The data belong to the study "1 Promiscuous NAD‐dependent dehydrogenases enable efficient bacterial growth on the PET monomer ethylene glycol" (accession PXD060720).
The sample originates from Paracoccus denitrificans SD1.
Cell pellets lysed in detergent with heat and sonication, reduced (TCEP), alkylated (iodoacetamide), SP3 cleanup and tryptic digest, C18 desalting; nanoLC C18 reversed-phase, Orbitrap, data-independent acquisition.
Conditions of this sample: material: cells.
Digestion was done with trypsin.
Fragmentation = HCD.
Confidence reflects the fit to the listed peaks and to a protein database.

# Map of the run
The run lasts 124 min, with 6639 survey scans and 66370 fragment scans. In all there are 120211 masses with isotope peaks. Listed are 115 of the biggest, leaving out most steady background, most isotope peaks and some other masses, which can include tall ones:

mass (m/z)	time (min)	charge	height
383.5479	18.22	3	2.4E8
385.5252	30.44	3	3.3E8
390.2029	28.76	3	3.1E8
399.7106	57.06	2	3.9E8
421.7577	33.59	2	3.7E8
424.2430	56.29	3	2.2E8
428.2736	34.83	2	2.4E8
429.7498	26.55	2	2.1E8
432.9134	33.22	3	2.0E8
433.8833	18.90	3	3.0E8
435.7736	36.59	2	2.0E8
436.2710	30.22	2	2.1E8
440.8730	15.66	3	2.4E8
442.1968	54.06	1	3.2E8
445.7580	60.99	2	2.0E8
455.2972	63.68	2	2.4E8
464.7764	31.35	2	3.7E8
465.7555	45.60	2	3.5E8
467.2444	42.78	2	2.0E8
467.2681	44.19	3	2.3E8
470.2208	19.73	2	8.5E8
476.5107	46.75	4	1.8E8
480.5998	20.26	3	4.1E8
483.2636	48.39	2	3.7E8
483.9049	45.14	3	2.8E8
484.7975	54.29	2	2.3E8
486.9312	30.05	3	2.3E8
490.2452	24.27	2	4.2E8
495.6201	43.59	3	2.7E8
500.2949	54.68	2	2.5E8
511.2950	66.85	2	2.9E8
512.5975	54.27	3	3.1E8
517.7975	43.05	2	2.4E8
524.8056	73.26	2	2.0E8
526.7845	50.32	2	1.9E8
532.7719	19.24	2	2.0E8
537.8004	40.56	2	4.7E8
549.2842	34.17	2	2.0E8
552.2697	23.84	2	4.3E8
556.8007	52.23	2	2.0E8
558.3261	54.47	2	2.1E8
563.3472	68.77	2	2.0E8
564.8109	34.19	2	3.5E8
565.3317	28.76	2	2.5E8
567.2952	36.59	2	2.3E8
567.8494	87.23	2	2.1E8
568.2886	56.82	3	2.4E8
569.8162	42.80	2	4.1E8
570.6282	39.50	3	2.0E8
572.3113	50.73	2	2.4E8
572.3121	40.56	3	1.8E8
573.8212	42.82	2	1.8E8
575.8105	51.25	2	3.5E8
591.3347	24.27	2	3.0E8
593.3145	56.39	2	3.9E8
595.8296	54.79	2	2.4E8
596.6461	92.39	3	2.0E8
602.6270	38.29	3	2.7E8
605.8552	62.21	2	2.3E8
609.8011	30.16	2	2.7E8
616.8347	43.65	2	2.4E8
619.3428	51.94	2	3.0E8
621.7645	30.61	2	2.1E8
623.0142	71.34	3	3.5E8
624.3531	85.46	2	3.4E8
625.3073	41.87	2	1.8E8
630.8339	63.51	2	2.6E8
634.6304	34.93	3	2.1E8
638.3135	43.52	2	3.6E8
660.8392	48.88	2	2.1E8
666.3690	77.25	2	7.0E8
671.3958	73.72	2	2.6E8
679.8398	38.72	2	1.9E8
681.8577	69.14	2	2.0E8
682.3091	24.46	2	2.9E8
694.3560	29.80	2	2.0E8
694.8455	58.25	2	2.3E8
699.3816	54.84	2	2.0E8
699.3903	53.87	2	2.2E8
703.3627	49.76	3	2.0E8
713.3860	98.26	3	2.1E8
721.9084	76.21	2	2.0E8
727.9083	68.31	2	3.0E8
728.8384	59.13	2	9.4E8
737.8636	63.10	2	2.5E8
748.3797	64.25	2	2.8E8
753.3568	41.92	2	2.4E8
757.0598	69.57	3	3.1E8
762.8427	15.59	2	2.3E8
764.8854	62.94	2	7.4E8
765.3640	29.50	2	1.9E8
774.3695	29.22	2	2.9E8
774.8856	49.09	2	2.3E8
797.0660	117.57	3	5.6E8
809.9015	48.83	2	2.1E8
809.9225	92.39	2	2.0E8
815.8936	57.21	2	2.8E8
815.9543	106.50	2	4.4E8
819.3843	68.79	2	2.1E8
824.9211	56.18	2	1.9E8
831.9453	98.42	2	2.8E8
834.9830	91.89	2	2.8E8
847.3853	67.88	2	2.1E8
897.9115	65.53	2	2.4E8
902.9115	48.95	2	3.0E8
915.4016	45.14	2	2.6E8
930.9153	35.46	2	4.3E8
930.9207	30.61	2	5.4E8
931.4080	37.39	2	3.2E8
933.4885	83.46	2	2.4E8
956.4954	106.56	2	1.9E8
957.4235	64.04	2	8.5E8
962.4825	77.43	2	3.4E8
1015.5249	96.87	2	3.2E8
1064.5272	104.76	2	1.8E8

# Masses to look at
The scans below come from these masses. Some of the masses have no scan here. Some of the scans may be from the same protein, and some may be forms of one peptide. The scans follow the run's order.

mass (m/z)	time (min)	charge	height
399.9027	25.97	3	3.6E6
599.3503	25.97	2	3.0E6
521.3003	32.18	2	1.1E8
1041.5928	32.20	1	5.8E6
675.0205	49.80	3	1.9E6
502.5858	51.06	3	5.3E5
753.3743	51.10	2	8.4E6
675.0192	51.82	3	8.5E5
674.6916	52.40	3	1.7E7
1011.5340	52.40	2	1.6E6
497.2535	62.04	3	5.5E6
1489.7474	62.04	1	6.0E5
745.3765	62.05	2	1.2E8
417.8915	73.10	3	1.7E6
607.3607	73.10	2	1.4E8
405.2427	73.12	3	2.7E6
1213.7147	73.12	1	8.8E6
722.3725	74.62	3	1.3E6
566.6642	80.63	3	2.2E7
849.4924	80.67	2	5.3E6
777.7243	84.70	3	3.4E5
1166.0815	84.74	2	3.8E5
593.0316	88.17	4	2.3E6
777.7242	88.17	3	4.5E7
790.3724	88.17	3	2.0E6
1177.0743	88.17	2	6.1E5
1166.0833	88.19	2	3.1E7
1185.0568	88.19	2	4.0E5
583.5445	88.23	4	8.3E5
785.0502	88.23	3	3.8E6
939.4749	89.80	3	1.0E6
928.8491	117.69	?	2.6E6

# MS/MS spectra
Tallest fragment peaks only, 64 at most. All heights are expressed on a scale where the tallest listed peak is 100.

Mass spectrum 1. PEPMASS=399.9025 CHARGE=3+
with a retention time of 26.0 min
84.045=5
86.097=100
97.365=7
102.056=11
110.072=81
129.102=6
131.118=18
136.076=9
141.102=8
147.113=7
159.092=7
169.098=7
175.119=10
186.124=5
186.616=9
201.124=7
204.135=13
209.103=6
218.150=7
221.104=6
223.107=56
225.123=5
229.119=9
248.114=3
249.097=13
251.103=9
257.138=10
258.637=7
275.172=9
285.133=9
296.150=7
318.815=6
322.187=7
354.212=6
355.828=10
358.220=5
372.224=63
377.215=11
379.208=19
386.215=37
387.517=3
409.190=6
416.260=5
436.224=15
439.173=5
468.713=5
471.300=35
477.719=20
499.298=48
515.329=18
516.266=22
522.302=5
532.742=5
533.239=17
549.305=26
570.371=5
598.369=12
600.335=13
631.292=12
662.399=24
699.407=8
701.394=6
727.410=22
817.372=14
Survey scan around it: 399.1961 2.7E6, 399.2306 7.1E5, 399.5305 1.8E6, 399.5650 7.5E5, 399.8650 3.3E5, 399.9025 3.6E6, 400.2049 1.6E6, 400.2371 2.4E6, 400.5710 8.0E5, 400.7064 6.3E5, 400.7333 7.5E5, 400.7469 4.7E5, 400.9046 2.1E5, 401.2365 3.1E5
Peptide matches: {"RTGAIVEVPAGK": "very high, 99%"}
Explained peaks: 84.045 Imm-E-H2O; 86.097 Imm-L/I; 102.056 Imm-E; 129.102 y1-H2O; 147.113 y1; 186.124 y2-H2O; 186.616 y4^2; 204.135 y2; 275.172 y3; 354.212 y4-H2O; 358.220 a4; 372.224 y4; 386.215 b4; 471.300 a5; 499.298 b5; 570.371 a6; 598.369 b6; 600.335 y6; 699.407 y7; 727.410 b7
Probable second peptide in the scan: LQHWDHGFR (3+), giving 175.119 y1; 322.187 y2; 379.208 b3; 516.266 y4; 631.292 y5; 817.372 b6

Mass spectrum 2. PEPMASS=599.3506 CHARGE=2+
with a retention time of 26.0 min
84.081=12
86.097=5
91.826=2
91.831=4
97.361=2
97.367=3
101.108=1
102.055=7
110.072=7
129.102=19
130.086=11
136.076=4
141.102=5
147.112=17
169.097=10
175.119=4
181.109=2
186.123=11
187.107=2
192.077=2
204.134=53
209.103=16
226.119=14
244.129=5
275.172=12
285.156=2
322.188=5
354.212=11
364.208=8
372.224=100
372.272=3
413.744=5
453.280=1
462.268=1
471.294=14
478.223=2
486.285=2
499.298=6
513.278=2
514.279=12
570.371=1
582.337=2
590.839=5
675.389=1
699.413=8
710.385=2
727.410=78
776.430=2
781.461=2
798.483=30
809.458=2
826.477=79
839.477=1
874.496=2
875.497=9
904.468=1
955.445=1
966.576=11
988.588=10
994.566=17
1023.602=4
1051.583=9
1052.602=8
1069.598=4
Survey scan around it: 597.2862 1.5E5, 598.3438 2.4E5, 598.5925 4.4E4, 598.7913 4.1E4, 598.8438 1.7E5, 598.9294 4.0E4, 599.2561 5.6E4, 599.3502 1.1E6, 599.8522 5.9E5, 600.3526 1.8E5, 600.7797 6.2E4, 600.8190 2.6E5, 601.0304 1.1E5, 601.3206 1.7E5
Same neutral mass as scan 1, in a different charge state and at about the same time. Recurring here: scan 1's b5, b7, y1, y2, y3 and y4.
Peptide matches: {"RTGAIVEVPAGK": "very high, 99%"}
Explained peaks: 84.081 Imm-K-NH3; 86.097 Imm-L/I; 101.108 Imm-K; 102.055 Imm-E; 129.102 y1-H2O; 130.086 y1-NH3; 141.102 int(PA-CO); 147.112 y1; 169.097 int(PA); 186.123 y2-H2O; 187.107 y2-NH3; 204.134 y2; 226.119 int(PAG); 275.172 y3; 354.212 y4-H2O; 364.208 b7^2; 372.224 y4; 413.744 b8^2; 462.268 b9^2; 471.294 y5; 499.298 b5; 590.839 precursor-NH3^2; 699.413 a7; 710.385 b7-NH3; 727.410 b7; 798.483 a8; 809.458 b8-NH3; 826.477 b8; 966.576 a10; 994.566 b10; 1051.583 b11

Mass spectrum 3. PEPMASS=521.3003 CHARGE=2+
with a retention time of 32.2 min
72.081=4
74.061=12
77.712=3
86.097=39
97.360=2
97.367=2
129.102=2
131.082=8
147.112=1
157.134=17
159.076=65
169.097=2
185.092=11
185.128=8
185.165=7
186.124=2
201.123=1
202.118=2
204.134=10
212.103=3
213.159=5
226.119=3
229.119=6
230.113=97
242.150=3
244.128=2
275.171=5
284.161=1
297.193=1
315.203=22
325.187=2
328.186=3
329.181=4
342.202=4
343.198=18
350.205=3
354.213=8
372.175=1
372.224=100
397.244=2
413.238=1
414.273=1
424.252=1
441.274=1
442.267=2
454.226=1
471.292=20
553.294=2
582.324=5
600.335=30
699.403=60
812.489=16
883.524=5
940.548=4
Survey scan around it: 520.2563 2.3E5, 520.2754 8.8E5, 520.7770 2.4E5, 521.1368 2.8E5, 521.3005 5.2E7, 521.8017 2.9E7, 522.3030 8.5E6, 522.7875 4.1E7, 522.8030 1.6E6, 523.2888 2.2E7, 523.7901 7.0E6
Compared with scan 1, the neutral mass is about 156.10 Da lighter. Shared peaks include that scan's y1, y2, y3, y4, y6 and y7. Moved by the same mass: scan 1's b4 to 230.113 (b3 here), b5 to 343.198 (b4 here), b6 to 442.267 (b5 here).
Peptide matches: {"TGAIVEVPAGK": "very high, 99%"}
Explained peaks: 72.081 Imm-V; 74.061 a1; 86.097 Imm-L/I; 129.102 y1-H2O; 131.082 a2; 147.112 y1; 157.134 int(AI-CO); 159.076 b2; 169.097 int(PA); 185.128 int(AI); 185.165 int(IV-CO); 186.124 y2-H2O; 201.123 int(VE-CO); 202.118 a3; 204.134 y2; 212.103 b3-H2O; 213.159 int(IV); 226.119 int(PAG); 229.119 int(VE); 230.113 b3; 242.150 int(GAI); 275.171 y3; 315.203 a4; 325.187 b4-H2O; 328.186 int(VEV); 342.202 int(IVE); 343.198 b4; 350.205 y7^2; 354.213 y4-H2O; 372.224 y4; 413.238 int(AIVE); 414.273 a5; 424.252 b5-H2O; 441.274 int(IVEV); 442.267 b5; 471.292 y5; 553.294 b6-H2O; 582.324 y6-H2O; 600.335 y6; 699.403 y7; 812.489 y8; 883.524 y9; 940.548 y10

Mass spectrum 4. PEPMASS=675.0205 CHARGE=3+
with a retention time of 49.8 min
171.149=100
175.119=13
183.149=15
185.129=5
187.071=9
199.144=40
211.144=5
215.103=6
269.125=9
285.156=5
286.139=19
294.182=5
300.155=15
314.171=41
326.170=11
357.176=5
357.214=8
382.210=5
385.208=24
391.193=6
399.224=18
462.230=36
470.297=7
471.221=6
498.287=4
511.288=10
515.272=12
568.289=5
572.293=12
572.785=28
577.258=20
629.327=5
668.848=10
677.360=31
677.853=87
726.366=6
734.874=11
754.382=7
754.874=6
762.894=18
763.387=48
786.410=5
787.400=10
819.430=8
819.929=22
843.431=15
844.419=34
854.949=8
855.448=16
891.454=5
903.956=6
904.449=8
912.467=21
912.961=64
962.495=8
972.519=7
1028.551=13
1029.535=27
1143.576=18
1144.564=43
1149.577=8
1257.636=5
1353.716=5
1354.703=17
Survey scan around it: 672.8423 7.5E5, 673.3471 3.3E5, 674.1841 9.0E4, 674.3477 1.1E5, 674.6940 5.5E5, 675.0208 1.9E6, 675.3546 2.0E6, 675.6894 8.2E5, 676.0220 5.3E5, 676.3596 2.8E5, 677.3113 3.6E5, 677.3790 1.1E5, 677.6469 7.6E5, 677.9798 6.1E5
Peptide matches: {"VVDALGNPIDGKGPLN[Deamidated]ASER": "very high, 99%"}
Explained peaks: 171.149 a2; 175.119 y1; 183.149 int(PI-CO); 185.129 int(AL); 187.071 int(DA); 199.144 b2; 211.144 int(PI); 215.103 int(VD); 269.125 int(GNP); 285.156 int(LGN); 286.139 int(VDA); 300.155 int(DAL); 314.171 b3; 326.170 int(PID); 357.176 int(DALG); 357.214 a4; 382.210 int(LGNP); 385.208 b4; 391.193 y3; 399.224 int(VDAL); 462.230 y4; 470.297 a5; 498.287 b5; 511.288 int(PIDGK); 515.272 y10^2; 572.785 y11^2; 577.258 y5; 629.327 y12^2; 668.848 y13-H2O^2; 677.853 y13^2; 726.366 y14-NH3^2; 734.874 y14^2; 754.382 y15-H2O^2; 754.874 y15-NH3^2; 763.387 y15^2; 787.400 y7; 819.929 y16^2; 844.419 y8; 855.448 y17^2; 903.956 y18-H2O^2; 904.449 y18-NH3^2; 912.961 y18^2; 962.495 y19^2; 972.519 y9; 1029.535 y10; 1144.564 y11; 1257.636 y12; 1354.703 y13

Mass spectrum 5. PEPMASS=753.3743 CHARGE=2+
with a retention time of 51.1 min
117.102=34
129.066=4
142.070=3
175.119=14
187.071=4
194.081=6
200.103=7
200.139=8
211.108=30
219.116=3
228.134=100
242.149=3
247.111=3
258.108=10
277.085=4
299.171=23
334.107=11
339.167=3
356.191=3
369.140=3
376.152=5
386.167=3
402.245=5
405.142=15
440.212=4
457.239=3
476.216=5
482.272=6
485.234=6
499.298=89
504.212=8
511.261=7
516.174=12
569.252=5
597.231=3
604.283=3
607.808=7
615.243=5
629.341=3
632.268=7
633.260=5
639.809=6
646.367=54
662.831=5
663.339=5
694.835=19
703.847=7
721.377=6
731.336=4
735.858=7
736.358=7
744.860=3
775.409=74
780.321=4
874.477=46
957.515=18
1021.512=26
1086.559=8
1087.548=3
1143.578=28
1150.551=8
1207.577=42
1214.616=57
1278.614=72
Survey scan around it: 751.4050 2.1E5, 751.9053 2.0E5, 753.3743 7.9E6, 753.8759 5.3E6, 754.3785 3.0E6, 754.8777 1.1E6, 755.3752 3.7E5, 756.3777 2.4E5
Peptide matches: {"VQAGEM[Oxidation]VEFPGGIR": "very high, 99%"}
Explained peaks: 129.066 int(AG); 175.119 y1; 187.071 int(GE); 200.103 int(QA); 200.139 a2; 211.108 b2-NH3; 219.116 int(M[Oxidation]V-CO); 228.134 b2; 247.111 int(M[Oxidation]V); 258.108 int(AGE); 277.085 int(EM[Oxidation]); 299.171 b3; 334.107 int(GEM[Oxidation]); 339.167 b4-NH3; 356.191 b4; 376.152 int(EM[Oxidation]V); 386.167 int(QAGE); 402.245 y4; 405.142 int(AGEM[Oxidation]); 457.239 a5; 482.272 y5-NH3; 485.234 b5; 499.298 y5; 511.261 y9^2; 607.808 y12-CH4SO^2; 615.243 b6-NH3; 629.341 y6-NH3; 632.268 b6; 639.809 y12^2; 646.367 y6; 694.835 y13-H2O^2; 721.377 precursor-CH4SO^2; 731.336 b7; 744.860 precursor-NH3^2; 775.409 y7; 874.477 y8; 957.515 y9-CH4SO; 1021.512 y9; 1086.559 y10-CH4SO; 1143.578 y11-CH4SO; 1150.551 y10; 1207.577 y11; 1214.616 y12-CH4SO; 1278.614 y12

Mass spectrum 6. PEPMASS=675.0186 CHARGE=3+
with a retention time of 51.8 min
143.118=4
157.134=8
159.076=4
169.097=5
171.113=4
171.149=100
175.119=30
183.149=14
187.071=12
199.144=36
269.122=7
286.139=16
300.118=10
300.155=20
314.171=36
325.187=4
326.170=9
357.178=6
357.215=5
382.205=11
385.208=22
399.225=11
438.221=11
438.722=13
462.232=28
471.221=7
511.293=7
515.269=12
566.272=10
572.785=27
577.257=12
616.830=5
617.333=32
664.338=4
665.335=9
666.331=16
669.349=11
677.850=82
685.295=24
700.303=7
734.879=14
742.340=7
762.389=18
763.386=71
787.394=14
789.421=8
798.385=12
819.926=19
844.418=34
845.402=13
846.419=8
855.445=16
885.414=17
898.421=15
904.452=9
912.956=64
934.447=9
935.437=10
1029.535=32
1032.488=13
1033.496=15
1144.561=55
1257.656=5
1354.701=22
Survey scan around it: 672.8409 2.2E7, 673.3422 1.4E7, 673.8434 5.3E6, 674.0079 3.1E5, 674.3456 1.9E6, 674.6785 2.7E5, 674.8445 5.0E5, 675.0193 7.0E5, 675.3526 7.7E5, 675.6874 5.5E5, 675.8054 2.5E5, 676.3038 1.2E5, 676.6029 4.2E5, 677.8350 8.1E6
The same precursor as scan 4, but 2 min later. The peaks in common include that scan's y12, y13, y13^2, y14^2, y15^2, y16^2, y17^2 and y18^2.
Peptide matches: {"VVDALGNPIDGKGPLN[Deamidated]ASER": "very high, 99%"}
Explained peaks: 143.118 int(LG-CO); 159.076 int(AS); 171.113 int(LG); 171.149 a2; 175.119 y1; 187.071 int(DA); 199.144 b2; 269.122 int(GNP); 286.139 int(VDA); 300.155 int(DAL); 314.171 b3; 325.187 int(NPI); 326.170 int(PID); 357.178 int(DALG); 357.215 a4; 385.208 b4; 399.225 int(VDAL); 462.232 y4; 515.269 y10^2; 572.785 y11^2; 577.257 y5; 669.349 b7; 677.850 y13^2; 734.879 y14^2; 763.386 y15^2; 787.394 y7; 819.926 y16^2; 844.418 y8; 855.445 y17^2; 904.452 y18-NH3^2; 912.956 y18^2; 1029.535 y10; 1144.561 y11; 1257.656 y12; 1354.701 y13

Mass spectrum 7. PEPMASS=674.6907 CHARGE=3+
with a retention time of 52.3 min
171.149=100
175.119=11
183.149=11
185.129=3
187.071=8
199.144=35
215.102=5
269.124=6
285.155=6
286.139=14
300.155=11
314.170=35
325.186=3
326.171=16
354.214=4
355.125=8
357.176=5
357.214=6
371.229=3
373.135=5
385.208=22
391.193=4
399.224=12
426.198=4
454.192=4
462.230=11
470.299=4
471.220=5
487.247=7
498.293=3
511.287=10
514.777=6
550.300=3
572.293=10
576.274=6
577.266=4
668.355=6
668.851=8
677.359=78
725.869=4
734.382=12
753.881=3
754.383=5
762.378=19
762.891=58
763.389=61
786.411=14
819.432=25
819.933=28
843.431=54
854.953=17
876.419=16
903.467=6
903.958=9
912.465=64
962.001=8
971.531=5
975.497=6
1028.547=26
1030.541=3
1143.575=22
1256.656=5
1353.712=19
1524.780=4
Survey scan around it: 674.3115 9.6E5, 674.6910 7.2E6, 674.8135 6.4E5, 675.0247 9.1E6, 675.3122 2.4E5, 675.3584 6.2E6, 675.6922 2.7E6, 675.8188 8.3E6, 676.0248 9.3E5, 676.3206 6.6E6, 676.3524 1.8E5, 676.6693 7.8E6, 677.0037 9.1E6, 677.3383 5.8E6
Relative to scan 6, the neutral mass is about 0.98 Da lighter. Recurring here: scan 6's b2, b3, b4, y1 and y4. Moved by the same mass, divided by the ion's charge: that scan's y5 to 576.274, y7 to 786.411, y8 to 843.431, y10 to 1028.547, y10^2 to 514.777.
Peptide matches: {"VVDALGNPIDGKGPLNASER": "very high, 99%"}
Explained peaks: 171.149 a2; 175.119 y1; 185.129 int(AL); 187.071 int(DA); 199.144 b2; 215.102 int(VD); 269.124 int(GNP); 285.155 int(LGN); 286.139 int(VDA); 300.155 int(DAL); 314.170 b3; 325.186 int(NPI); 326.171 int(PID); 357.176 int(DALG); 357.214 a4; 385.208 b4; 391.193 y3; 399.224 int(VDAL); 462.230 y4; 470.299 a5; 498.293 b5; 511.287 int(PIDGK); 514.777 y10^2; 572.293 y11^2; 576.274 y5; 668.355 y13-H2O^2; 668.851 y13-NH3^2; 677.359 y13^2; 725.869 y14-NH3^2; 734.382 y14^2; 753.881 y15-H2O^2; 754.383 y15-NH3^2; 762.891 y15^2; 763.389 y15^2 iso1; 786.411 y7; 819.432 y16^2; 819.933 y16^2 iso1; 843.431 y8; 854.953 y17^2; 903.467 y18-H2O^2; 903.958 y18-NH3^2; 912.465 y18^2; 962.001 y19^2; 971.531 y9; 1028.547 y10; 1143.575 y11; 1256.656 y12; 1353.712 y13; 1524.780 y15

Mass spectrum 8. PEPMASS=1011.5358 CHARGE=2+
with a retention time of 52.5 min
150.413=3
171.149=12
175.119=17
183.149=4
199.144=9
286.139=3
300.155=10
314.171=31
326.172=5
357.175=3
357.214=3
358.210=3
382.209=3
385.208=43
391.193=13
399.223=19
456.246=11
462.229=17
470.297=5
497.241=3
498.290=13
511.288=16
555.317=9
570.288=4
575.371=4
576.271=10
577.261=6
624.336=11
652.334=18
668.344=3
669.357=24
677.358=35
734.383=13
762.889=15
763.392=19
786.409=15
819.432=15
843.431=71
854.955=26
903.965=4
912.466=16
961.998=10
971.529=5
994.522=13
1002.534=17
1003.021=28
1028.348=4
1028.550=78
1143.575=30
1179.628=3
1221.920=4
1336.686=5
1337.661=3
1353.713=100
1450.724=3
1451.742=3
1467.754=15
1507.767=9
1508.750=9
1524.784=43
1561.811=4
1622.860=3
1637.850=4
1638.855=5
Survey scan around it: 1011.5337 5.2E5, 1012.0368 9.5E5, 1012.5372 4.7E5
Same neutral mass as scan 7, in a different charge state and at about the same time. Shared peaks include scan 7's y13^2, y14^2, y15, y15^2, y16^2, y17^2, y18^2 and y19^2.
Peptide matches: {"VVDALGNPIDGKGPLNASER": "very high, 99%"}
Explained peaks: 171.149 a2; 175.119 y1; 199.144 b2; 286.139 int(VDA); 300.155 int(DAL); 314.171 b3; 326.172 int(PID); 357.175 int(DALG); 357.214 a4; 382.209 int(LGNP); 385.208 b4; 391.193 y3; 399.223 int(VDAL); 462.229 y4; 470.297 a5; 498.290 b5; 511.288 int(PIDGK); 555.317 b6; 576.271 y5; 652.334 b7-NH3; 669.357 b7; 677.358 y13^2; 734.383 y14^2; 762.889 y15^2; 763.392 y15^2 iso1; 786.409 y7; 819.432 y16^2; 843.431 y8; 854.955 y17^2; 912.466 y18^2; 961.998 y19^2; 971.529 y9; 994.522 b10; 1002.534 precursor-H2O^2; 1003.021 precursor-NH3^2; 1028.550 y10; 1143.575 y11; 1179.628 b12; 1336.686 y13-NH3; 1353.713 y13; 1450.724 y14-NH3; 1467.754 y14; 1507.767 y15-NH3; 1524.784 y15; 1637.850 y16; 1638.855 y16 iso1

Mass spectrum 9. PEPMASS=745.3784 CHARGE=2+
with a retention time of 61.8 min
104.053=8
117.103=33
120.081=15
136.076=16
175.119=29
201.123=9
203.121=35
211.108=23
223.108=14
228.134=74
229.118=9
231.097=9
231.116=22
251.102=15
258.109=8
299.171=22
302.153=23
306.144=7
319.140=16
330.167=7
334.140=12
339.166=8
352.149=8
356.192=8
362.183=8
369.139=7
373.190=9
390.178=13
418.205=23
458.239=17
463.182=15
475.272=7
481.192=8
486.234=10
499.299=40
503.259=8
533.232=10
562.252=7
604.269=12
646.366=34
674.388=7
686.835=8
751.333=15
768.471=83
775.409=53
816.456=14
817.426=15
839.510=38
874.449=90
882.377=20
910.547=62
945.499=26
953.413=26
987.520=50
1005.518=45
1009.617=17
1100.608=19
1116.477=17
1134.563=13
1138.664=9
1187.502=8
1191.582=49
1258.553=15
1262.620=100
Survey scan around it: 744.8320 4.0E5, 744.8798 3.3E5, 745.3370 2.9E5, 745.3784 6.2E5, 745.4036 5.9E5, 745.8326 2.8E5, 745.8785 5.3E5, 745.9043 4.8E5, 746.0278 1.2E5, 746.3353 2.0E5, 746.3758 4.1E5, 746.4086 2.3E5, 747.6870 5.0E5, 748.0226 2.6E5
Relative to scan 5, the neutral mass is about 15.99 Da lighter. Shared peaks include that scan's b2, b3, b4, y1, y5, y6 and y7. Shifted by that mass, divided by the ion's charge: scan 5's y9 to 1005.518, y9^2 to 503.259, y10 to 1134.563, y11 to 1191.582, y12 to 1262.620.
Peptide matches: {"VQAGEMVEFPGGIR": "very high, 99%"}
Explained peaks: 104.053 Imm-M; 120.081 Imm-F; 175.119 y1; 201.123 int(VE-CO); 203.121 int(MV-CO); 211.108 b2-NH3; 228.134 b2; 229.118 int(VE); 231.116 int(MV); 258.109 int(AGE); 299.171 b3; 339.166 b4-NH3; 356.192 b4; 499.299 y5; 503.259 y9^2; 646.366 y6; 686.835 y13-H2O^2; 775.409 y7; 1005.518 y9; 1134.563 y10; 1191.582 y11; 1262.620 y12
Probable second peptide in the scan: SYTEVAAPIAGVVGR (2+), giving 251.102 b2; 352.149 b3; 481.192 b4; 768.471 y8; 839.510 y9; 910.547 y10; 1009.617 y11; 1138.664 y12

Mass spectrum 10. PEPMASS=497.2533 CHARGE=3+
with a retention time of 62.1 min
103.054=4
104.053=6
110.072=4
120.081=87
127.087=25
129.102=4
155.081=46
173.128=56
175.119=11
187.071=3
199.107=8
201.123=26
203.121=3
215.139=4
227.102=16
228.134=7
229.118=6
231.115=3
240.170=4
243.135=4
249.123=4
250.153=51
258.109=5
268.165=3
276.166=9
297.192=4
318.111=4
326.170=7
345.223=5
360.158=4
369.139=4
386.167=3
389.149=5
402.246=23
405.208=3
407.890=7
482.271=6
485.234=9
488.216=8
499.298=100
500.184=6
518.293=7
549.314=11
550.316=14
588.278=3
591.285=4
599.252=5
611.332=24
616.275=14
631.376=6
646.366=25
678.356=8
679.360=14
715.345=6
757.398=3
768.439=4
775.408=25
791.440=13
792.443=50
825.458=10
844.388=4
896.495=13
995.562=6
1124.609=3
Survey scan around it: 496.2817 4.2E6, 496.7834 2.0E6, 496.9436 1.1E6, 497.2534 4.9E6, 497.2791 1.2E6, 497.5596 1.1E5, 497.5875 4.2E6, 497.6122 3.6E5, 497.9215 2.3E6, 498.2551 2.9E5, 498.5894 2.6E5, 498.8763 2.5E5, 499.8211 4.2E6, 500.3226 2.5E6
Same neutral mass as scan 9, in a different charge state and at about the same time. Shared peaks include scan 9's b2, y1, y5, y6 and y7.
Peptide matches: {"VQAGEMVEFPGGIR": "very high, 99%"}
Explained peaks: 104.053 Imm-M; 120.081 Imm-F; 175.119 y1; 187.071 int(GE); 201.123 int(VE-CO); 203.121 int(MV-CO); 228.134 b2; 229.118 int(VE); 231.115 int(MV); 250.153 y5^2; 258.109 int(AGE); 318.111 int(GEM); 345.223 y3; 360.158 int(EMV); 386.167 int(QAGE); 389.149 int(AGEM); 402.246 y4; 482.271 y5-NH3; 485.234 b5; 499.298 y5; 588.278 a6; 599.252 b6-NH3; 616.275 b6; 646.366 y6; 715.345 b7; 757.398 y7-H2O; 775.408 y7; 844.388 b8
Probable second peptide in the scan: GPLPEVAGHILETR (3+), giving 155.081 b2; 268.165 b3; 276.166 y2; 405.208 y3; 518.293 y4; 631.376 y5; 768.439 y6; 825.458 y7; 896.495 y8; 995.562 y9; 1124.609 y10

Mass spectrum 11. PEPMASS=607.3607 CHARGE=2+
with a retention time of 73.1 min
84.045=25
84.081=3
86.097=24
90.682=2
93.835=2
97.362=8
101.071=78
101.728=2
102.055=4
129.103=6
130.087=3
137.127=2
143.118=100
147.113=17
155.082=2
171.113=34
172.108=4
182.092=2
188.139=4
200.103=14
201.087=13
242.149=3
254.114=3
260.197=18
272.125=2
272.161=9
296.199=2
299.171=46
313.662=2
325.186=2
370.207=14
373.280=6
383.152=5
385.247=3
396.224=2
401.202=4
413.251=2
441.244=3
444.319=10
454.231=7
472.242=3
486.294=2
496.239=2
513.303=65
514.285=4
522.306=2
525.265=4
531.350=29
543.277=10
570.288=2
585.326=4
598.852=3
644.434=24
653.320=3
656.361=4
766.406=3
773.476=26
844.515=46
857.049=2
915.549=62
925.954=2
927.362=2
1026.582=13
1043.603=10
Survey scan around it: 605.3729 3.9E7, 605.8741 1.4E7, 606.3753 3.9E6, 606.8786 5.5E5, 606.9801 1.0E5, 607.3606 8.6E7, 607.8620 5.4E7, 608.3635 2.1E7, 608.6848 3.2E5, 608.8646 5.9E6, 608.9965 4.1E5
Peptide matches: {"GIQAAEISAILK": "very high, 99%"}
Explained peaks: 84.045 Imm-E-H2O; 84.081 Imm-K-NH3; 86.097 Imm-L/I; 101.071 Imm-Q; 102.055 Imm-E; 129.103 y1-H2O; 130.087 y1-NH3; 143.118 a2; 147.113 y1; 171.113 b2; 172.108 int(QA-CO); 200.103 int(QA); 201.087 int(AE); 242.149 int(IQ); 254.114 int(AAE-H2O); 260.197 y2; 272.125 int(AAE); 272.161 int(ISA); 299.171 b3; 370.207 b4; 373.280 y3; 385.247 int(ISAI); 401.202 int(AEIS); 413.251 a5; 441.244 b5; 444.319 y4; 513.303 y10-H2O^2; 522.306 y10^2; 531.350 y5; 570.288 b6; 598.852 precursor-NH3^2; 644.434 y6; 773.476 y7; 844.515 y8; 915.549 y9; 1026.582 y10-NH3; 1043.603 y10

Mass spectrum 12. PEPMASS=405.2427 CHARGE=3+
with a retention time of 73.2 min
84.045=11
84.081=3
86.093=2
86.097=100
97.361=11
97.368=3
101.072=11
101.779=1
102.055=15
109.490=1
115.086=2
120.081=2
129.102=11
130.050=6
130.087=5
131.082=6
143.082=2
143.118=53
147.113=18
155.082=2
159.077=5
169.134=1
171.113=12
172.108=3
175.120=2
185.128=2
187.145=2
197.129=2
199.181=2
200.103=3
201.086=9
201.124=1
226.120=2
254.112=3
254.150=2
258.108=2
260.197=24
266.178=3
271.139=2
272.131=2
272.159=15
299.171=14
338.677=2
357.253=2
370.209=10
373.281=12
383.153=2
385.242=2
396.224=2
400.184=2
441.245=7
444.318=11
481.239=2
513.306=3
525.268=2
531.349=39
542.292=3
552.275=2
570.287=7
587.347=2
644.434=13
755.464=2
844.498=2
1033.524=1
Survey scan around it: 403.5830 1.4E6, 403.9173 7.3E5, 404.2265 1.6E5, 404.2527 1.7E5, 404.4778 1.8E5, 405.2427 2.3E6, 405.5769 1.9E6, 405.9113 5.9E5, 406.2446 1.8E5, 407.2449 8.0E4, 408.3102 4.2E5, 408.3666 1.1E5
The same neutral mass as scan 11, at another charge and at about the same time. The peaks in common include that scan's b5, b6, y1, y2, y3, y4, y5 and y6.
Peptide matches: {"GIQAAEISAILK": "very high, 99%"}
Explained peaks: 84.045 Imm-E-H2O; 84.081 Imm-K-NH3; 86.097 Imm-L/I; 101.072 Imm-Q; 102.055 Imm-E; 115.086 int(AA-CO); 129.102 y1-H2O; 130.087 y1-NH3; 131.082 int(SA-CO); 143.082 int(AA); 143.118 a2; 147.113 y1; 159.077 int(SA); 171.113 b2; 172.108 int(QA-CO); 185.128 int(AI); 187.145 y3^2; 200.103 int(QA); 201.086 int(AE); 201.124 int(IS); 254.150 int(ISA-H2O); 260.197 y2; 266.178 y5^2; 271.139 int(QAA); 272.159 int(ISA); 299.171 b3; 370.209 b4; 373.281 y3; 385.242 int(ISAI); 400.184 int(QAAE); 441.245 b5; 444.318 y4; 513.306 y10-H2O^2; 531.349 y5; 542.292 a6; 552.275 b6-H2O; 570.287 b6; 644.434 y6; 755.464 y7-H2O

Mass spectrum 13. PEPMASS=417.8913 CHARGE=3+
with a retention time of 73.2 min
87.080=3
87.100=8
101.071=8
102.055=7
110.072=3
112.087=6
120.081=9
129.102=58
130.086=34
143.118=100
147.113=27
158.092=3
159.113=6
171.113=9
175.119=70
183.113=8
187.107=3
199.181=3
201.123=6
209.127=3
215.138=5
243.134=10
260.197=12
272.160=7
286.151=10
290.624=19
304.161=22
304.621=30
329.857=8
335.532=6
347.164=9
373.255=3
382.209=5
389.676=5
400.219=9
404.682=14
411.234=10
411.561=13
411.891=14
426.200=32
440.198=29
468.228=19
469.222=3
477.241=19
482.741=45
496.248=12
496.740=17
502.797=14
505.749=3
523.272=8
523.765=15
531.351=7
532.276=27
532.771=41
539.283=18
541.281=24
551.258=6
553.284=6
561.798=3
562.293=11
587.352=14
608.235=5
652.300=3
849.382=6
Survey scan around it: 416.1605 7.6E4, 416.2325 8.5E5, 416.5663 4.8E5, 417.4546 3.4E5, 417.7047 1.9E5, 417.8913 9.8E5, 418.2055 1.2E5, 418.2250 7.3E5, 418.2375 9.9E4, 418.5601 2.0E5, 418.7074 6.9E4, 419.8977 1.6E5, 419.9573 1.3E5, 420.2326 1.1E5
Peptide matches: {"GIQAAEISAILK, carrying a calcium ion in place of two protons (+37.947 Da) at an undetermined site": "low, 40%"}
Explained peaks: 101.071 Imm-Q; 129.102 y1-H2O; 130.086 y1-NH3; 143.118 a2; 147.113 y1; 171.113 b2; 260.197 y2; 272.160 int(ISA); 411.891 precursor-H2O^3; 531.351 y5; 532.276 y10-H2O^2; 532.771 y10-NH3^2; 541.281 y10^2; 608.235 b6

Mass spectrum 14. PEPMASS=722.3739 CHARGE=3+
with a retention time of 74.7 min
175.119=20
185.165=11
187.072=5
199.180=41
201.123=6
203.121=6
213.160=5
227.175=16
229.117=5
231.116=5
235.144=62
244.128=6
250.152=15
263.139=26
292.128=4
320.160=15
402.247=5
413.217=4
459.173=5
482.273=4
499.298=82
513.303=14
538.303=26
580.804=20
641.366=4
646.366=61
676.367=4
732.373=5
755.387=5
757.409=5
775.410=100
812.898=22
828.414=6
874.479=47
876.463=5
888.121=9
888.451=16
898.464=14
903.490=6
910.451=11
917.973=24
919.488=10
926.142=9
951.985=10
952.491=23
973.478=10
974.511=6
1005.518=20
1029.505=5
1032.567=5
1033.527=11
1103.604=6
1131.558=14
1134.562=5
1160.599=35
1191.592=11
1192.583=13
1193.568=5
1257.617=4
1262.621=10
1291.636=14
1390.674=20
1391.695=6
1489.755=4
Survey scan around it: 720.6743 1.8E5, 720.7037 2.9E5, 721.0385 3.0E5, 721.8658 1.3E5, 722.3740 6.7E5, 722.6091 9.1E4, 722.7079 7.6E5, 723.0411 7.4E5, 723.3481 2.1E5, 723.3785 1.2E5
Compared with scan 9, this peptide measures about 675.36 Da heavier. The peaks in common include that scan's y1, y5, y6, y7, y9, y10, y11 and y12. Shifted by that mass: scan 9's b2 to 903.490 (b8 here).
Peptide matches: {"VYGLDKVQAGEMVEFPGGIR": "very high, 99%"}
Explained peaks: 175.119 y1; 187.072 int(GE); 201.123 int(LD-CO); 203.121 int(MV-CO); 229.117 int(LD); 231.116 int(MV); 235.144 a2; 244.128 int(DK); 250.152 y5^2; 263.139 b2; 320.160 b3; 402.247 y4; 482.273 y5-NH3; 499.298 y5; 580.804 b11^2; 646.366 y6; 676.367 b6; 775.410 y7; 874.479 y8; 903.490 b8; 951.985 y18^2; 1005.518 y9; 1033.527 y19^2; 1134.562 y10; 1160.599 b11; 1191.592 y11; 1262.621 y12; 1291.636 b12; 1390.674 y13; 1489.755 y14

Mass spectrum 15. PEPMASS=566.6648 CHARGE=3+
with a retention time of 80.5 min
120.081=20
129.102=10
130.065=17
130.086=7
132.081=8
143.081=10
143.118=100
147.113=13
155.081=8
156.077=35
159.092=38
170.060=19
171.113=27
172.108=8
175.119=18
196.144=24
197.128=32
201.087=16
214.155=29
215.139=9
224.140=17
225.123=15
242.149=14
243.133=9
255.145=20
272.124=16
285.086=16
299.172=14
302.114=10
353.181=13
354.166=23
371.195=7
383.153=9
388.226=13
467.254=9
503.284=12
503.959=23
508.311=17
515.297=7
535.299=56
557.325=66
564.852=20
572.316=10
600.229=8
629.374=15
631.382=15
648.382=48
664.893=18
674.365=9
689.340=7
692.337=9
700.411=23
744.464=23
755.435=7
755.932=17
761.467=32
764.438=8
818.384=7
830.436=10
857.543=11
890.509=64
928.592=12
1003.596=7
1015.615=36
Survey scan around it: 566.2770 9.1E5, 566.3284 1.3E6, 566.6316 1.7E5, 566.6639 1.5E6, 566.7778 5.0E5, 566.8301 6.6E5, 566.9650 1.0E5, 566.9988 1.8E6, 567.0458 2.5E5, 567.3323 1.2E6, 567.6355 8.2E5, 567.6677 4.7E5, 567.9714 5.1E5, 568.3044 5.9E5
Relative to scan 11, the neutral mass is about 484.27 Da heavier. Recurring here: scan 11's b2, b3 and y1. Shifted by that mass, divided by the ion's charge: that scan's y2 to 744.464 (y6 here), y3 to 857.543 (y7 here), y5 to 1015.615 (y9 here), y10^2 to 764.438 (y14^2 here).
Peptide matches: {"GIQAAEISAILKDQIK": "very high, 99%"}
Explained peaks: 129.102 y1-H2O; 130.086 y1-NH3; 143.118 a2; 147.113 y1; 171.113 b2; 272.124 int(AAE); 299.172 b3; 353.181 b4-NH3; 503.284 y4; 508.311 y9^2; 564.852 y10^2; 629.374 y11^2; 631.382 y5; 664.893 y12^2; 700.411 y13^2; 744.464 y6; 755.435 y14-H2O^2; 755.932 y14-NH3^2; 764.438 y14^2; 857.543 y7; 1015.615 y9

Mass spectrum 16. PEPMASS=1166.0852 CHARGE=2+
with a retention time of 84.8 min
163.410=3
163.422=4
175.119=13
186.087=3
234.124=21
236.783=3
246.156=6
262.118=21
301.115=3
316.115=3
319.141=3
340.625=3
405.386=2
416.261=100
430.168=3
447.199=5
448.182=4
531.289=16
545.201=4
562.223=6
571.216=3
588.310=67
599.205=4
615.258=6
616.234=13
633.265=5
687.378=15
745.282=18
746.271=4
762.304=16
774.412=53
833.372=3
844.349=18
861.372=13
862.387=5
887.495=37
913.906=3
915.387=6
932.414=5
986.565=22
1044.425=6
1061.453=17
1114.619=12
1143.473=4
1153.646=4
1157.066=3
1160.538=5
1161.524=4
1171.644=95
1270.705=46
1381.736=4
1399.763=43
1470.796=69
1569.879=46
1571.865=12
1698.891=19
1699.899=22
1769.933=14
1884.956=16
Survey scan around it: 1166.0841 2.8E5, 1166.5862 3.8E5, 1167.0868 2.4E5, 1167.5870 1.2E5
Peptide matches: {"NFGQDAEVAEVGQVLSVGDGIAR": "very high, 99%"}
Explained peaks: 175.119 y1; 186.087 int(GQ); 234.124 a2; 246.156 y2; 262.118 b2; 301.115 int(GQD); 316.115 int(DAE); 319.141 b3; 416.261 y4; 430.168 b4-NH3; 447.199 b4; 448.182 int(FGQD); 531.289 y5; 545.201 b5-NH3; 562.223 b5; 588.310 y6; 615.258 b6-H2O; 616.234 b6-NH3; 633.265 b6; 687.378 y7; 745.282 b7-NH3; 762.304 b7; 774.412 y8; 844.349 b8-NH3; 861.372 b8; 887.495 y9; 915.387 b9-NH3; 932.414 b9; 986.565 y10; 1044.425 b10-NH3; 1061.453 b10; 1114.619 y11; 1153.646 y12-H2O; 1157.066 precursor-H2O^2; 1171.644 y12; 1270.705 y13; 1381.736 y14-H2O; 1399.763 y14; 1470.796 y15; 1569.879 y16; 1698.891 y17; 1699.899 y17 iso1; 1769.933 y18; 1884.956 y19

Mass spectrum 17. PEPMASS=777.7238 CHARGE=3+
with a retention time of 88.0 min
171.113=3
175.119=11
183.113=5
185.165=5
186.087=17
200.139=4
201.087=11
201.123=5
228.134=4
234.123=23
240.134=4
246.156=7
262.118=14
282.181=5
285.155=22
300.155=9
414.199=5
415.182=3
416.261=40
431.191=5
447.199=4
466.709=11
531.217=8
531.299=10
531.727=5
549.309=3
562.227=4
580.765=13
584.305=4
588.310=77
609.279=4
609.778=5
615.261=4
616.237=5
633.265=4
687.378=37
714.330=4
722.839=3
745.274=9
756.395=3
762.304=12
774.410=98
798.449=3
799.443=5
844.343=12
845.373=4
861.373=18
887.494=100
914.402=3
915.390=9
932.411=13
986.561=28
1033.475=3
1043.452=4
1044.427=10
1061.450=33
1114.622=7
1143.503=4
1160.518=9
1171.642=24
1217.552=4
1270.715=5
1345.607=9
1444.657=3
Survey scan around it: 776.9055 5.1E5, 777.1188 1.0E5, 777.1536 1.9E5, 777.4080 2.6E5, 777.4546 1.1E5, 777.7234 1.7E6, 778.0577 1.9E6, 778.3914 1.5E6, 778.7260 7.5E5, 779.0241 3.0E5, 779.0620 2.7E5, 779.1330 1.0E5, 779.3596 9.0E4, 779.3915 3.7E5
Same neutral mass as scan 16, in a different charge state, but 3 min later. Shared peaks include that scan's y6, y7, y8, y9, y10, y11, y12 and y13.
Peptide matches: {"NFGQDAEVAEVGQVLSVGDGIAR": "very high, 99%"}
Explained peaks: 171.113 int(VA); 175.119 y1; 183.113 int(LS-H2O); 186.087 int(GQ); 200.139 int(QV-CO); 201.087 int(AE); 201.123 int(LS); 228.134 int(QV); 234.123 a2; 246.156 y2; 262.118 b2; 285.155 int(VGQ); 300.155 int(AEV); 414.199 int(EVGQ); 415.182 int(DAEV); 416.261 y4; 447.199 b4; 562.227 b5; 588.310 y6; 616.237 b6-NH3; 633.265 b6; 687.378 y7; 745.274 b7-NH3; 756.395 y8-H2O; 762.304 b7; 774.410 y8; 844.343 b8-NH3; 861.373 b8; 887.494 y9; 914.402 b9-H2O; 915.390 b9-NH3; 932.411 b9; 986.561 y10; 1043.452 b10-H2O; 1044.427 b10-NH3; 1061.450 b10; 1114.622 y11; 1143.503 b11-NH3; 1160.518 b11; 1171.642 y12; 1217.552 b12; 1270.715 y13; 1345.607 b13; 1444.657 b14

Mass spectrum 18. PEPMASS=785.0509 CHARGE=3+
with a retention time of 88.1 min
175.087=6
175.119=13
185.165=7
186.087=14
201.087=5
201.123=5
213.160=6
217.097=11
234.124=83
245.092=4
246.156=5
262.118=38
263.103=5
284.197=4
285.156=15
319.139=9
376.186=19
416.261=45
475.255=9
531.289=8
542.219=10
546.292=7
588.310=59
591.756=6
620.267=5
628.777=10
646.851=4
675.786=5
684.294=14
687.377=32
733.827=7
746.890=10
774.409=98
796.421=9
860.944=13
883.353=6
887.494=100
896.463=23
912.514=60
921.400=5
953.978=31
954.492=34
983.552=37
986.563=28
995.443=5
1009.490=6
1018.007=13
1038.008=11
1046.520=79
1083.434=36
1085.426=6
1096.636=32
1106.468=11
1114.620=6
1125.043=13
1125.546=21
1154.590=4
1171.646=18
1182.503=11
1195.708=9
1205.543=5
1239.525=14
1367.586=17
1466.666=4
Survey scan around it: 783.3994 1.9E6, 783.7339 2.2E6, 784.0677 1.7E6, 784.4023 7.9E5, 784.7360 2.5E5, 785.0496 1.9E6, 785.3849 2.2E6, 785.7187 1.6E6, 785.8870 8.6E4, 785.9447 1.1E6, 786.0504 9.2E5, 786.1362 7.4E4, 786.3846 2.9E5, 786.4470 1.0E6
Against scan 16, this peptide measures about 21.98 Da heavier. The peaks in common include that scan's y5, y6, y7, y8, y9, y10, y11 and y12. Moved by the same mass: that scan's b10 to 1083.434.
Peptide matches: {"NFGQDAEVAEVGQVLSVGDGIAR, carrying a sodium ion in place of a proton (+21.982 Da) at an undetermined site": "high, 90%"}
Explained peaks: 175.119 y1; 185.165 int(VL-CO); 186.087 int(GQ); 201.087 int(AE); 201.123 int(LS); 213.160 int(VL); 234.124 a2; 245.092 b2-NH3; 246.156 y2; 262.118 b2; 285.156 int(VGQ); 319.139 b3; 416.261 y4; 531.289 y5; 588.310 y6; 687.377 y7; 746.890 y15^2; 774.409 y8; 796.421 y16^2; 860.944 y17^2; 887.494 y9; 896.463 y18^2; 953.978 y19^2; 986.563 y10; 1009.490 y20-NH3^2; 1018.007 y20^2; 1038.008 y21-NH3^2; 1046.520 y21^2; 1083.434 b10; 1114.620 y11; 1171.646 y12; 1182.503 b11; 1239.525 b12; 1367.586 b13

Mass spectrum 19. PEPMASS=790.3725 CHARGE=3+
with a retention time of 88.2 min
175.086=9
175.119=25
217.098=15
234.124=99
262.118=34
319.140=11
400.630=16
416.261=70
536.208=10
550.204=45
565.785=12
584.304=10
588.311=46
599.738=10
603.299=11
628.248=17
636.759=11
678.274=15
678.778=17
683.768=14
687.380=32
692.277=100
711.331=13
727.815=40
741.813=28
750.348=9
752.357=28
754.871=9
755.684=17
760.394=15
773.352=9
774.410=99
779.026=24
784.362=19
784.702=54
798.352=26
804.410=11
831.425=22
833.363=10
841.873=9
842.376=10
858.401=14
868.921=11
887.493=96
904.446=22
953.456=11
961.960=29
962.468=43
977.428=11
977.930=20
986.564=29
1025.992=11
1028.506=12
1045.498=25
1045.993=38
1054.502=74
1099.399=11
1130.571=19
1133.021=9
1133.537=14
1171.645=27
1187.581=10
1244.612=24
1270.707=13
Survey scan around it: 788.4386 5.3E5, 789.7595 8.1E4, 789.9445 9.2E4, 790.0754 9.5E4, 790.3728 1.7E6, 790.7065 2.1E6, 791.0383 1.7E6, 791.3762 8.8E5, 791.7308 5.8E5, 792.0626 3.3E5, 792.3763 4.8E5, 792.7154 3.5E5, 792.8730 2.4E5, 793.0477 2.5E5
Peptide matches: no reliable match

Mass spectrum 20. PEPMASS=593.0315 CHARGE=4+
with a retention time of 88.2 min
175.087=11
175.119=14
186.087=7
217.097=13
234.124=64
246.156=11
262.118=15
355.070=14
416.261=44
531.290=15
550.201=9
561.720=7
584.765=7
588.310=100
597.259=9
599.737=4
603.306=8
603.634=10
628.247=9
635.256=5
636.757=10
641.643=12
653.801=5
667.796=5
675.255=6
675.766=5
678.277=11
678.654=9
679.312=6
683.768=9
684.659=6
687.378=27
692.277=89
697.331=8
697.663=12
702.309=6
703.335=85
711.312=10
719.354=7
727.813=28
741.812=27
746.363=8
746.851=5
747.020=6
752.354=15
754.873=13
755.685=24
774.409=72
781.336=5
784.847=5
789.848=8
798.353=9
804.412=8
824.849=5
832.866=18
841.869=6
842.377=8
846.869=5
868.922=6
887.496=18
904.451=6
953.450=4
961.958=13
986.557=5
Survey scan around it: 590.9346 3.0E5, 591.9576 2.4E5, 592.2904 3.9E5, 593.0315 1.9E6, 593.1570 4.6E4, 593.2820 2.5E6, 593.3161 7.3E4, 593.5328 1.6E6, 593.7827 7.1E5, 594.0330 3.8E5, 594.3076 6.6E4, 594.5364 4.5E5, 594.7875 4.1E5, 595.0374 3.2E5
Relative to scan 16, the neutral mass is about 37.94 Da heavier. Recurring here: scan 16's y2, y4, y5, y6, y7, y8, y9 and y10.
Peptide matches: {"NFGQDAEVAEVGQVLSVGDGIAR + a calcium ion in place of two protons (+37.947 Da) (site open)": "high, 90%"}
Explained peaks: 175.119 y1; 186.087 int(GQ); 234.124 a2; 246.156 y2; 262.118 b2; 416.261 y4; 531.290 y5; 588.310 y6; 687.378 y7; 719.354 y14^2; 746.363 y15-NH3^2; 754.873 y15^2; 774.409 y8; 804.412 y16^2; 868.922 y17^2; 887.496 y9; 904.451 y18^2; 953.450 y19-NH3^2; 961.958 y19^2; 986.557 y10

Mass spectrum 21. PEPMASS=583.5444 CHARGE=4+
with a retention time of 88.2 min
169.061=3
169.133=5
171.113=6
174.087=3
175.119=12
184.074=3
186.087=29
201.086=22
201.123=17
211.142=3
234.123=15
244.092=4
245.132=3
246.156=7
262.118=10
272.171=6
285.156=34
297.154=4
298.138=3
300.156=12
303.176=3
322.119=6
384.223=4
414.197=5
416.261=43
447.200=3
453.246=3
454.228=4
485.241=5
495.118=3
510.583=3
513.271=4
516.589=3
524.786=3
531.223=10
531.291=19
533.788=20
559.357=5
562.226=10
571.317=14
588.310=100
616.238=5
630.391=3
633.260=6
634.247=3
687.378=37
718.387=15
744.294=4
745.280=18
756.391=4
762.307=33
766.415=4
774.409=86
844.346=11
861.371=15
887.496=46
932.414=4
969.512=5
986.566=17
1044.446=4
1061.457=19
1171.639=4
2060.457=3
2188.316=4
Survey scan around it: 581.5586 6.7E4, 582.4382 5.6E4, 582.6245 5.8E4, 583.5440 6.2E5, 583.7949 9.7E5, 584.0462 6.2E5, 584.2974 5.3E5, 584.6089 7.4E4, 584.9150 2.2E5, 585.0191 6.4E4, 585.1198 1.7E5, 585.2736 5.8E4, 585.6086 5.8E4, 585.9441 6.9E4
The same neutral mass as scan 17, in a different charge state and at about the same time. Shared peaks include scan 17's y2, y4, y6, y7, y8, y9, y10 and y12.
Peptide matches: {"NFGQDAEVAEVGQVLSVGDGIAR": "very high, 99%"}
Explained peaks: 171.113 int(VA); 175.119 y1; 186.087 int(GQ); 201.086 int(AE); 201.123 int(LS); 234.123 a2; 244.092 int(QD); 246.156 y2; 262.118 b2; 285.156 int(VGQ); 300.156 int(AEV); 384.223 int(VGQV); 414.197 int(EVGQ); 416.261 y4; 447.200 b4; 513.271 y5-H2O; 531.291 y5; 562.226 b5; 588.310 y6; 616.238 b6-NH3; 633.260 b6; 687.378 y7; 744.294 b7-H2O; 745.280 b7-NH3; 756.391 y8-H2O; 762.307 b7; 774.409 y8; 844.346 b8-NH3; 861.371 b8; 887.496 y9; 932.414 b9; 986.566 y10; 1061.457 b10; 1171.639 y12

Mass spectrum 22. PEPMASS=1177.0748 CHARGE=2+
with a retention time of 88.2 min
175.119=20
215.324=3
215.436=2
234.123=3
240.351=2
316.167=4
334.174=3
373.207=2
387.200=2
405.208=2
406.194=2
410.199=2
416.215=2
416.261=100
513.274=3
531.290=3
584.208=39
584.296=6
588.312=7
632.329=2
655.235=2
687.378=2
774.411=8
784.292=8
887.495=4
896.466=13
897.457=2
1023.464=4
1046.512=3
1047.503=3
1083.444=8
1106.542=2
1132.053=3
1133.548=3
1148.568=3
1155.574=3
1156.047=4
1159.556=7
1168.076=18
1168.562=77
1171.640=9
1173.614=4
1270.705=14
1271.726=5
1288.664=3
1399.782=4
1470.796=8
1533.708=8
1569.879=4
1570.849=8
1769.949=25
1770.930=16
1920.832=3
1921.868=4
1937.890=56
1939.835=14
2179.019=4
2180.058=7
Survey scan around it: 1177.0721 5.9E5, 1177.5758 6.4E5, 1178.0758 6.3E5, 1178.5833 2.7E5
Same neutral mass as scan 18, in a different charge state and at about the same time. A modification may sit on another residue here, which would move the fragments between the two sites. Shared peaks include scan 18's y4, y5, y6, y7, y8, y9, y12 and y21^2.
Peptide matches: {"NFGQDAEVAEVGQVLSVGDGIAR + a sodium ion in place of a proton (+21.982 Da) (site open)": "high, 90%"}
Explained peaks: 175.119 y1; 234.123 a2; 416.261 y4; 513.274 y5-H2O; 531.290 y5; 584.208 b5; 588.312 y6; 655.235 b6; 687.378 y7; 774.411 y8; 784.292 b7; 887.495 y9; 1046.512 y21^2; 1083.444 b10; 1168.076 precursor-H2O^2; 1168.562 precursor-NH3^2; 1171.640 y12; 1270.705 y13; 1470.796 y15; 1569.879 y16; 1769.949 y18; 1920.832 b19-NH3; 1937.890 b19; 2179.019 b22

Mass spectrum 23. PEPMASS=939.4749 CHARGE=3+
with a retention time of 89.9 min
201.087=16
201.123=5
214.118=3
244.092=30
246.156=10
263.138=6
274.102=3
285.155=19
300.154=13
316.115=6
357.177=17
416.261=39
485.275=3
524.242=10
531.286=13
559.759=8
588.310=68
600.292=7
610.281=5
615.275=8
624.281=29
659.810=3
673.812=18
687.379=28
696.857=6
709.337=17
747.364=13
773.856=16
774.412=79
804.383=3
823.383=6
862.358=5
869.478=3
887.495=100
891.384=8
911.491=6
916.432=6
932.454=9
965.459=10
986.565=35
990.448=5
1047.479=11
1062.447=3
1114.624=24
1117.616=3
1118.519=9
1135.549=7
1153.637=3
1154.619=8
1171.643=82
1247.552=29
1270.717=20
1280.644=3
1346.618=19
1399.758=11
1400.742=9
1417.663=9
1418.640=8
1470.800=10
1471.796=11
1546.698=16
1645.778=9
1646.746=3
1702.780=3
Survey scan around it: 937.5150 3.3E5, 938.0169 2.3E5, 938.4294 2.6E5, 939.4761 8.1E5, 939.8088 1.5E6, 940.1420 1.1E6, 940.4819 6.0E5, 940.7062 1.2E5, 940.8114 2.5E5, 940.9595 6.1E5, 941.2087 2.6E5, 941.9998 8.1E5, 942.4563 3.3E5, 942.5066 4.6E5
Relative to scan 16, this peptide measures about 485.25 Da heavier. Shared peaks include that scan's y8, y9, y10, y11, y12, y13, y14 and y15. Moved by the same mass: scan 16's b2 to 747.364 (b6 here), b3 to 804.383 (b7 here), b4 to 932.454 (b8 here), b5 to 1047.479 (b9 here), b6 to 1118.519 (b10 here).
Peptide matches: {"DQIKN[Deamidated]FGQDAEVAEVGQVLSVGDGIAR": "very high, 99%"}
Explained peaks: 201.087 int(AE); 201.123 int(LS); 244.092 b2; 246.156 y2; 285.155 int(VGQ); 300.154 int(AEV); 316.115 int(DAE); 357.177 b3; 416.261 y4; 485.275 b4; 524.242 b9^2; 531.286 y5; 559.759 b10^2; 588.310 y6; 600.292 b5; 615.275 b11-H2O^2; 624.281 b11^2; 673.812 b12^2; 687.379 y7; 709.337 b13^2; 747.364 b6; 773.856 b14^2; 774.412 y8; 804.383 b7; 823.383 b15^2; 869.478 y9-H2O; 887.495 y9; 932.454 b8; 965.459 b18^2; 986.565 y10; 1047.479 b9; 1114.624 y11; 1118.519 b10; 1153.637 y12-H2O; 1154.619 y12-NH3; 1171.643 y12; 1247.552 b11; 1270.717 y13; 1346.618 b12; 1399.758 y14; 1417.663 b13; 1470.800 y15; 1471.796 y15 iso1; 1546.698 b14; 1645.778 b15; 1702.780 b16

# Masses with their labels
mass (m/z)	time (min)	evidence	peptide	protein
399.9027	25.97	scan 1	RTGAIVEVPAGK	atpA
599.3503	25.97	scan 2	RTGAIVEVPAGK	atpA
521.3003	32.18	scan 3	TGAIVEVPAGK	atpA
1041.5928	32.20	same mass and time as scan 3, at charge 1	TGAIVEVPAGK	atpA
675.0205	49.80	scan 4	VVDALGNPIDGKGPLN[Deamidated]ASER	atpA
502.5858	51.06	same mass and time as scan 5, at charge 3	VQAGEM[Oxidation]VEFPGGIR	atpA
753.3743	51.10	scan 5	VQAGEM[Oxidation]VEFPGGIR	atpA
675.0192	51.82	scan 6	VVDALGNPIDGKGPLN[Deamidated]ASER	atpA
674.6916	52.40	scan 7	VVDALGNPIDGKGPLNASER	atpA
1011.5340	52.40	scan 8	VVDALGNPIDGKGPLNASER	atpA
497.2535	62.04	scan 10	VQAGEMVEFPGGIR	atpA
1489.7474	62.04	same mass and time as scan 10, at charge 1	VQAGEMVEFPGGIR	atpA
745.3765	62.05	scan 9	VQAGEMVEFPGGIR	atpA
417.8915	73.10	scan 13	GIQAAEISAILK plus a calcium ion in place of two protons (+37.947 Da), site not determined (only a guess)	atpA, if the peptide is right
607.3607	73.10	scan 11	GIQAAEISAILK	atpA
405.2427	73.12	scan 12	GIQAAEISAILK	atpA
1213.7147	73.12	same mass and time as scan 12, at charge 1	GIQAAEISAILK	atpA
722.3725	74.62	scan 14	VYGLDKVQAGEMVEFPGGIR	atpA
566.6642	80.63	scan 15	GIQAAEISAILKDQIK	atpA
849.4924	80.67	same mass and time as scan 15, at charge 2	GIQAAEISAILKDQIK	atpA
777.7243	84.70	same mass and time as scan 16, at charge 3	NFGQDAEVAEVGQVLSVGDGIAR	atpA
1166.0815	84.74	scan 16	NFGQDAEVAEVGQVLSVGDGIAR	atpA
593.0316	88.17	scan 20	NFGQDAEVAEVGQVLSVGDGIAR with a calcium ion in place of two protons (+37.947 Da); the site is not settled	atpA
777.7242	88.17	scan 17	NFGQDAEVAEVGQVLSVGDGIAR	atpA
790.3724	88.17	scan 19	no label	-
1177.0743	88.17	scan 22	NFGQDAEVAEVGQVLSVGDGIAR with a sodium ion in place of a proton (+21.982 Da) (unlocalised)	atpA
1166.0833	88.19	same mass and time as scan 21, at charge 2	NFGQDAEVAEVGQVLSVGDGIAR	atpA
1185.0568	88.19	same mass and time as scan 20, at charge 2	NFGQDAEVAEVGQVLSVGDGIAR with a calcium ion in place of two protons (+37.947 Da); the site is not settled	atpA
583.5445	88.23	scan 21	NFGQDAEVAEVGQVLSVGDGIAR	atpA
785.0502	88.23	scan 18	NFGQDAEVAEVGQVLSVGDGIAR + a sodium ion in place of a proton (+21.982 Da) (site open)	atpA
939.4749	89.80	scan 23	DQIKN[Deamidated]FGQDAEVAEVGQVLSVGDGIAR	atpA
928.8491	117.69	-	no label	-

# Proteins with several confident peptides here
- Scans 1, 2, 3, 4, 5, 6, 7, 8, 9, 10, 11, 12, 14, 15, 16, 17, 18, 20, 21, 22 and 23: 9 peptides of ATP synthase subunit alpha (atpA, A1B8N8). These scans cover residues 2-60, 90-101 and 107-126 of its 511 residues. Scan 13 may belong here too.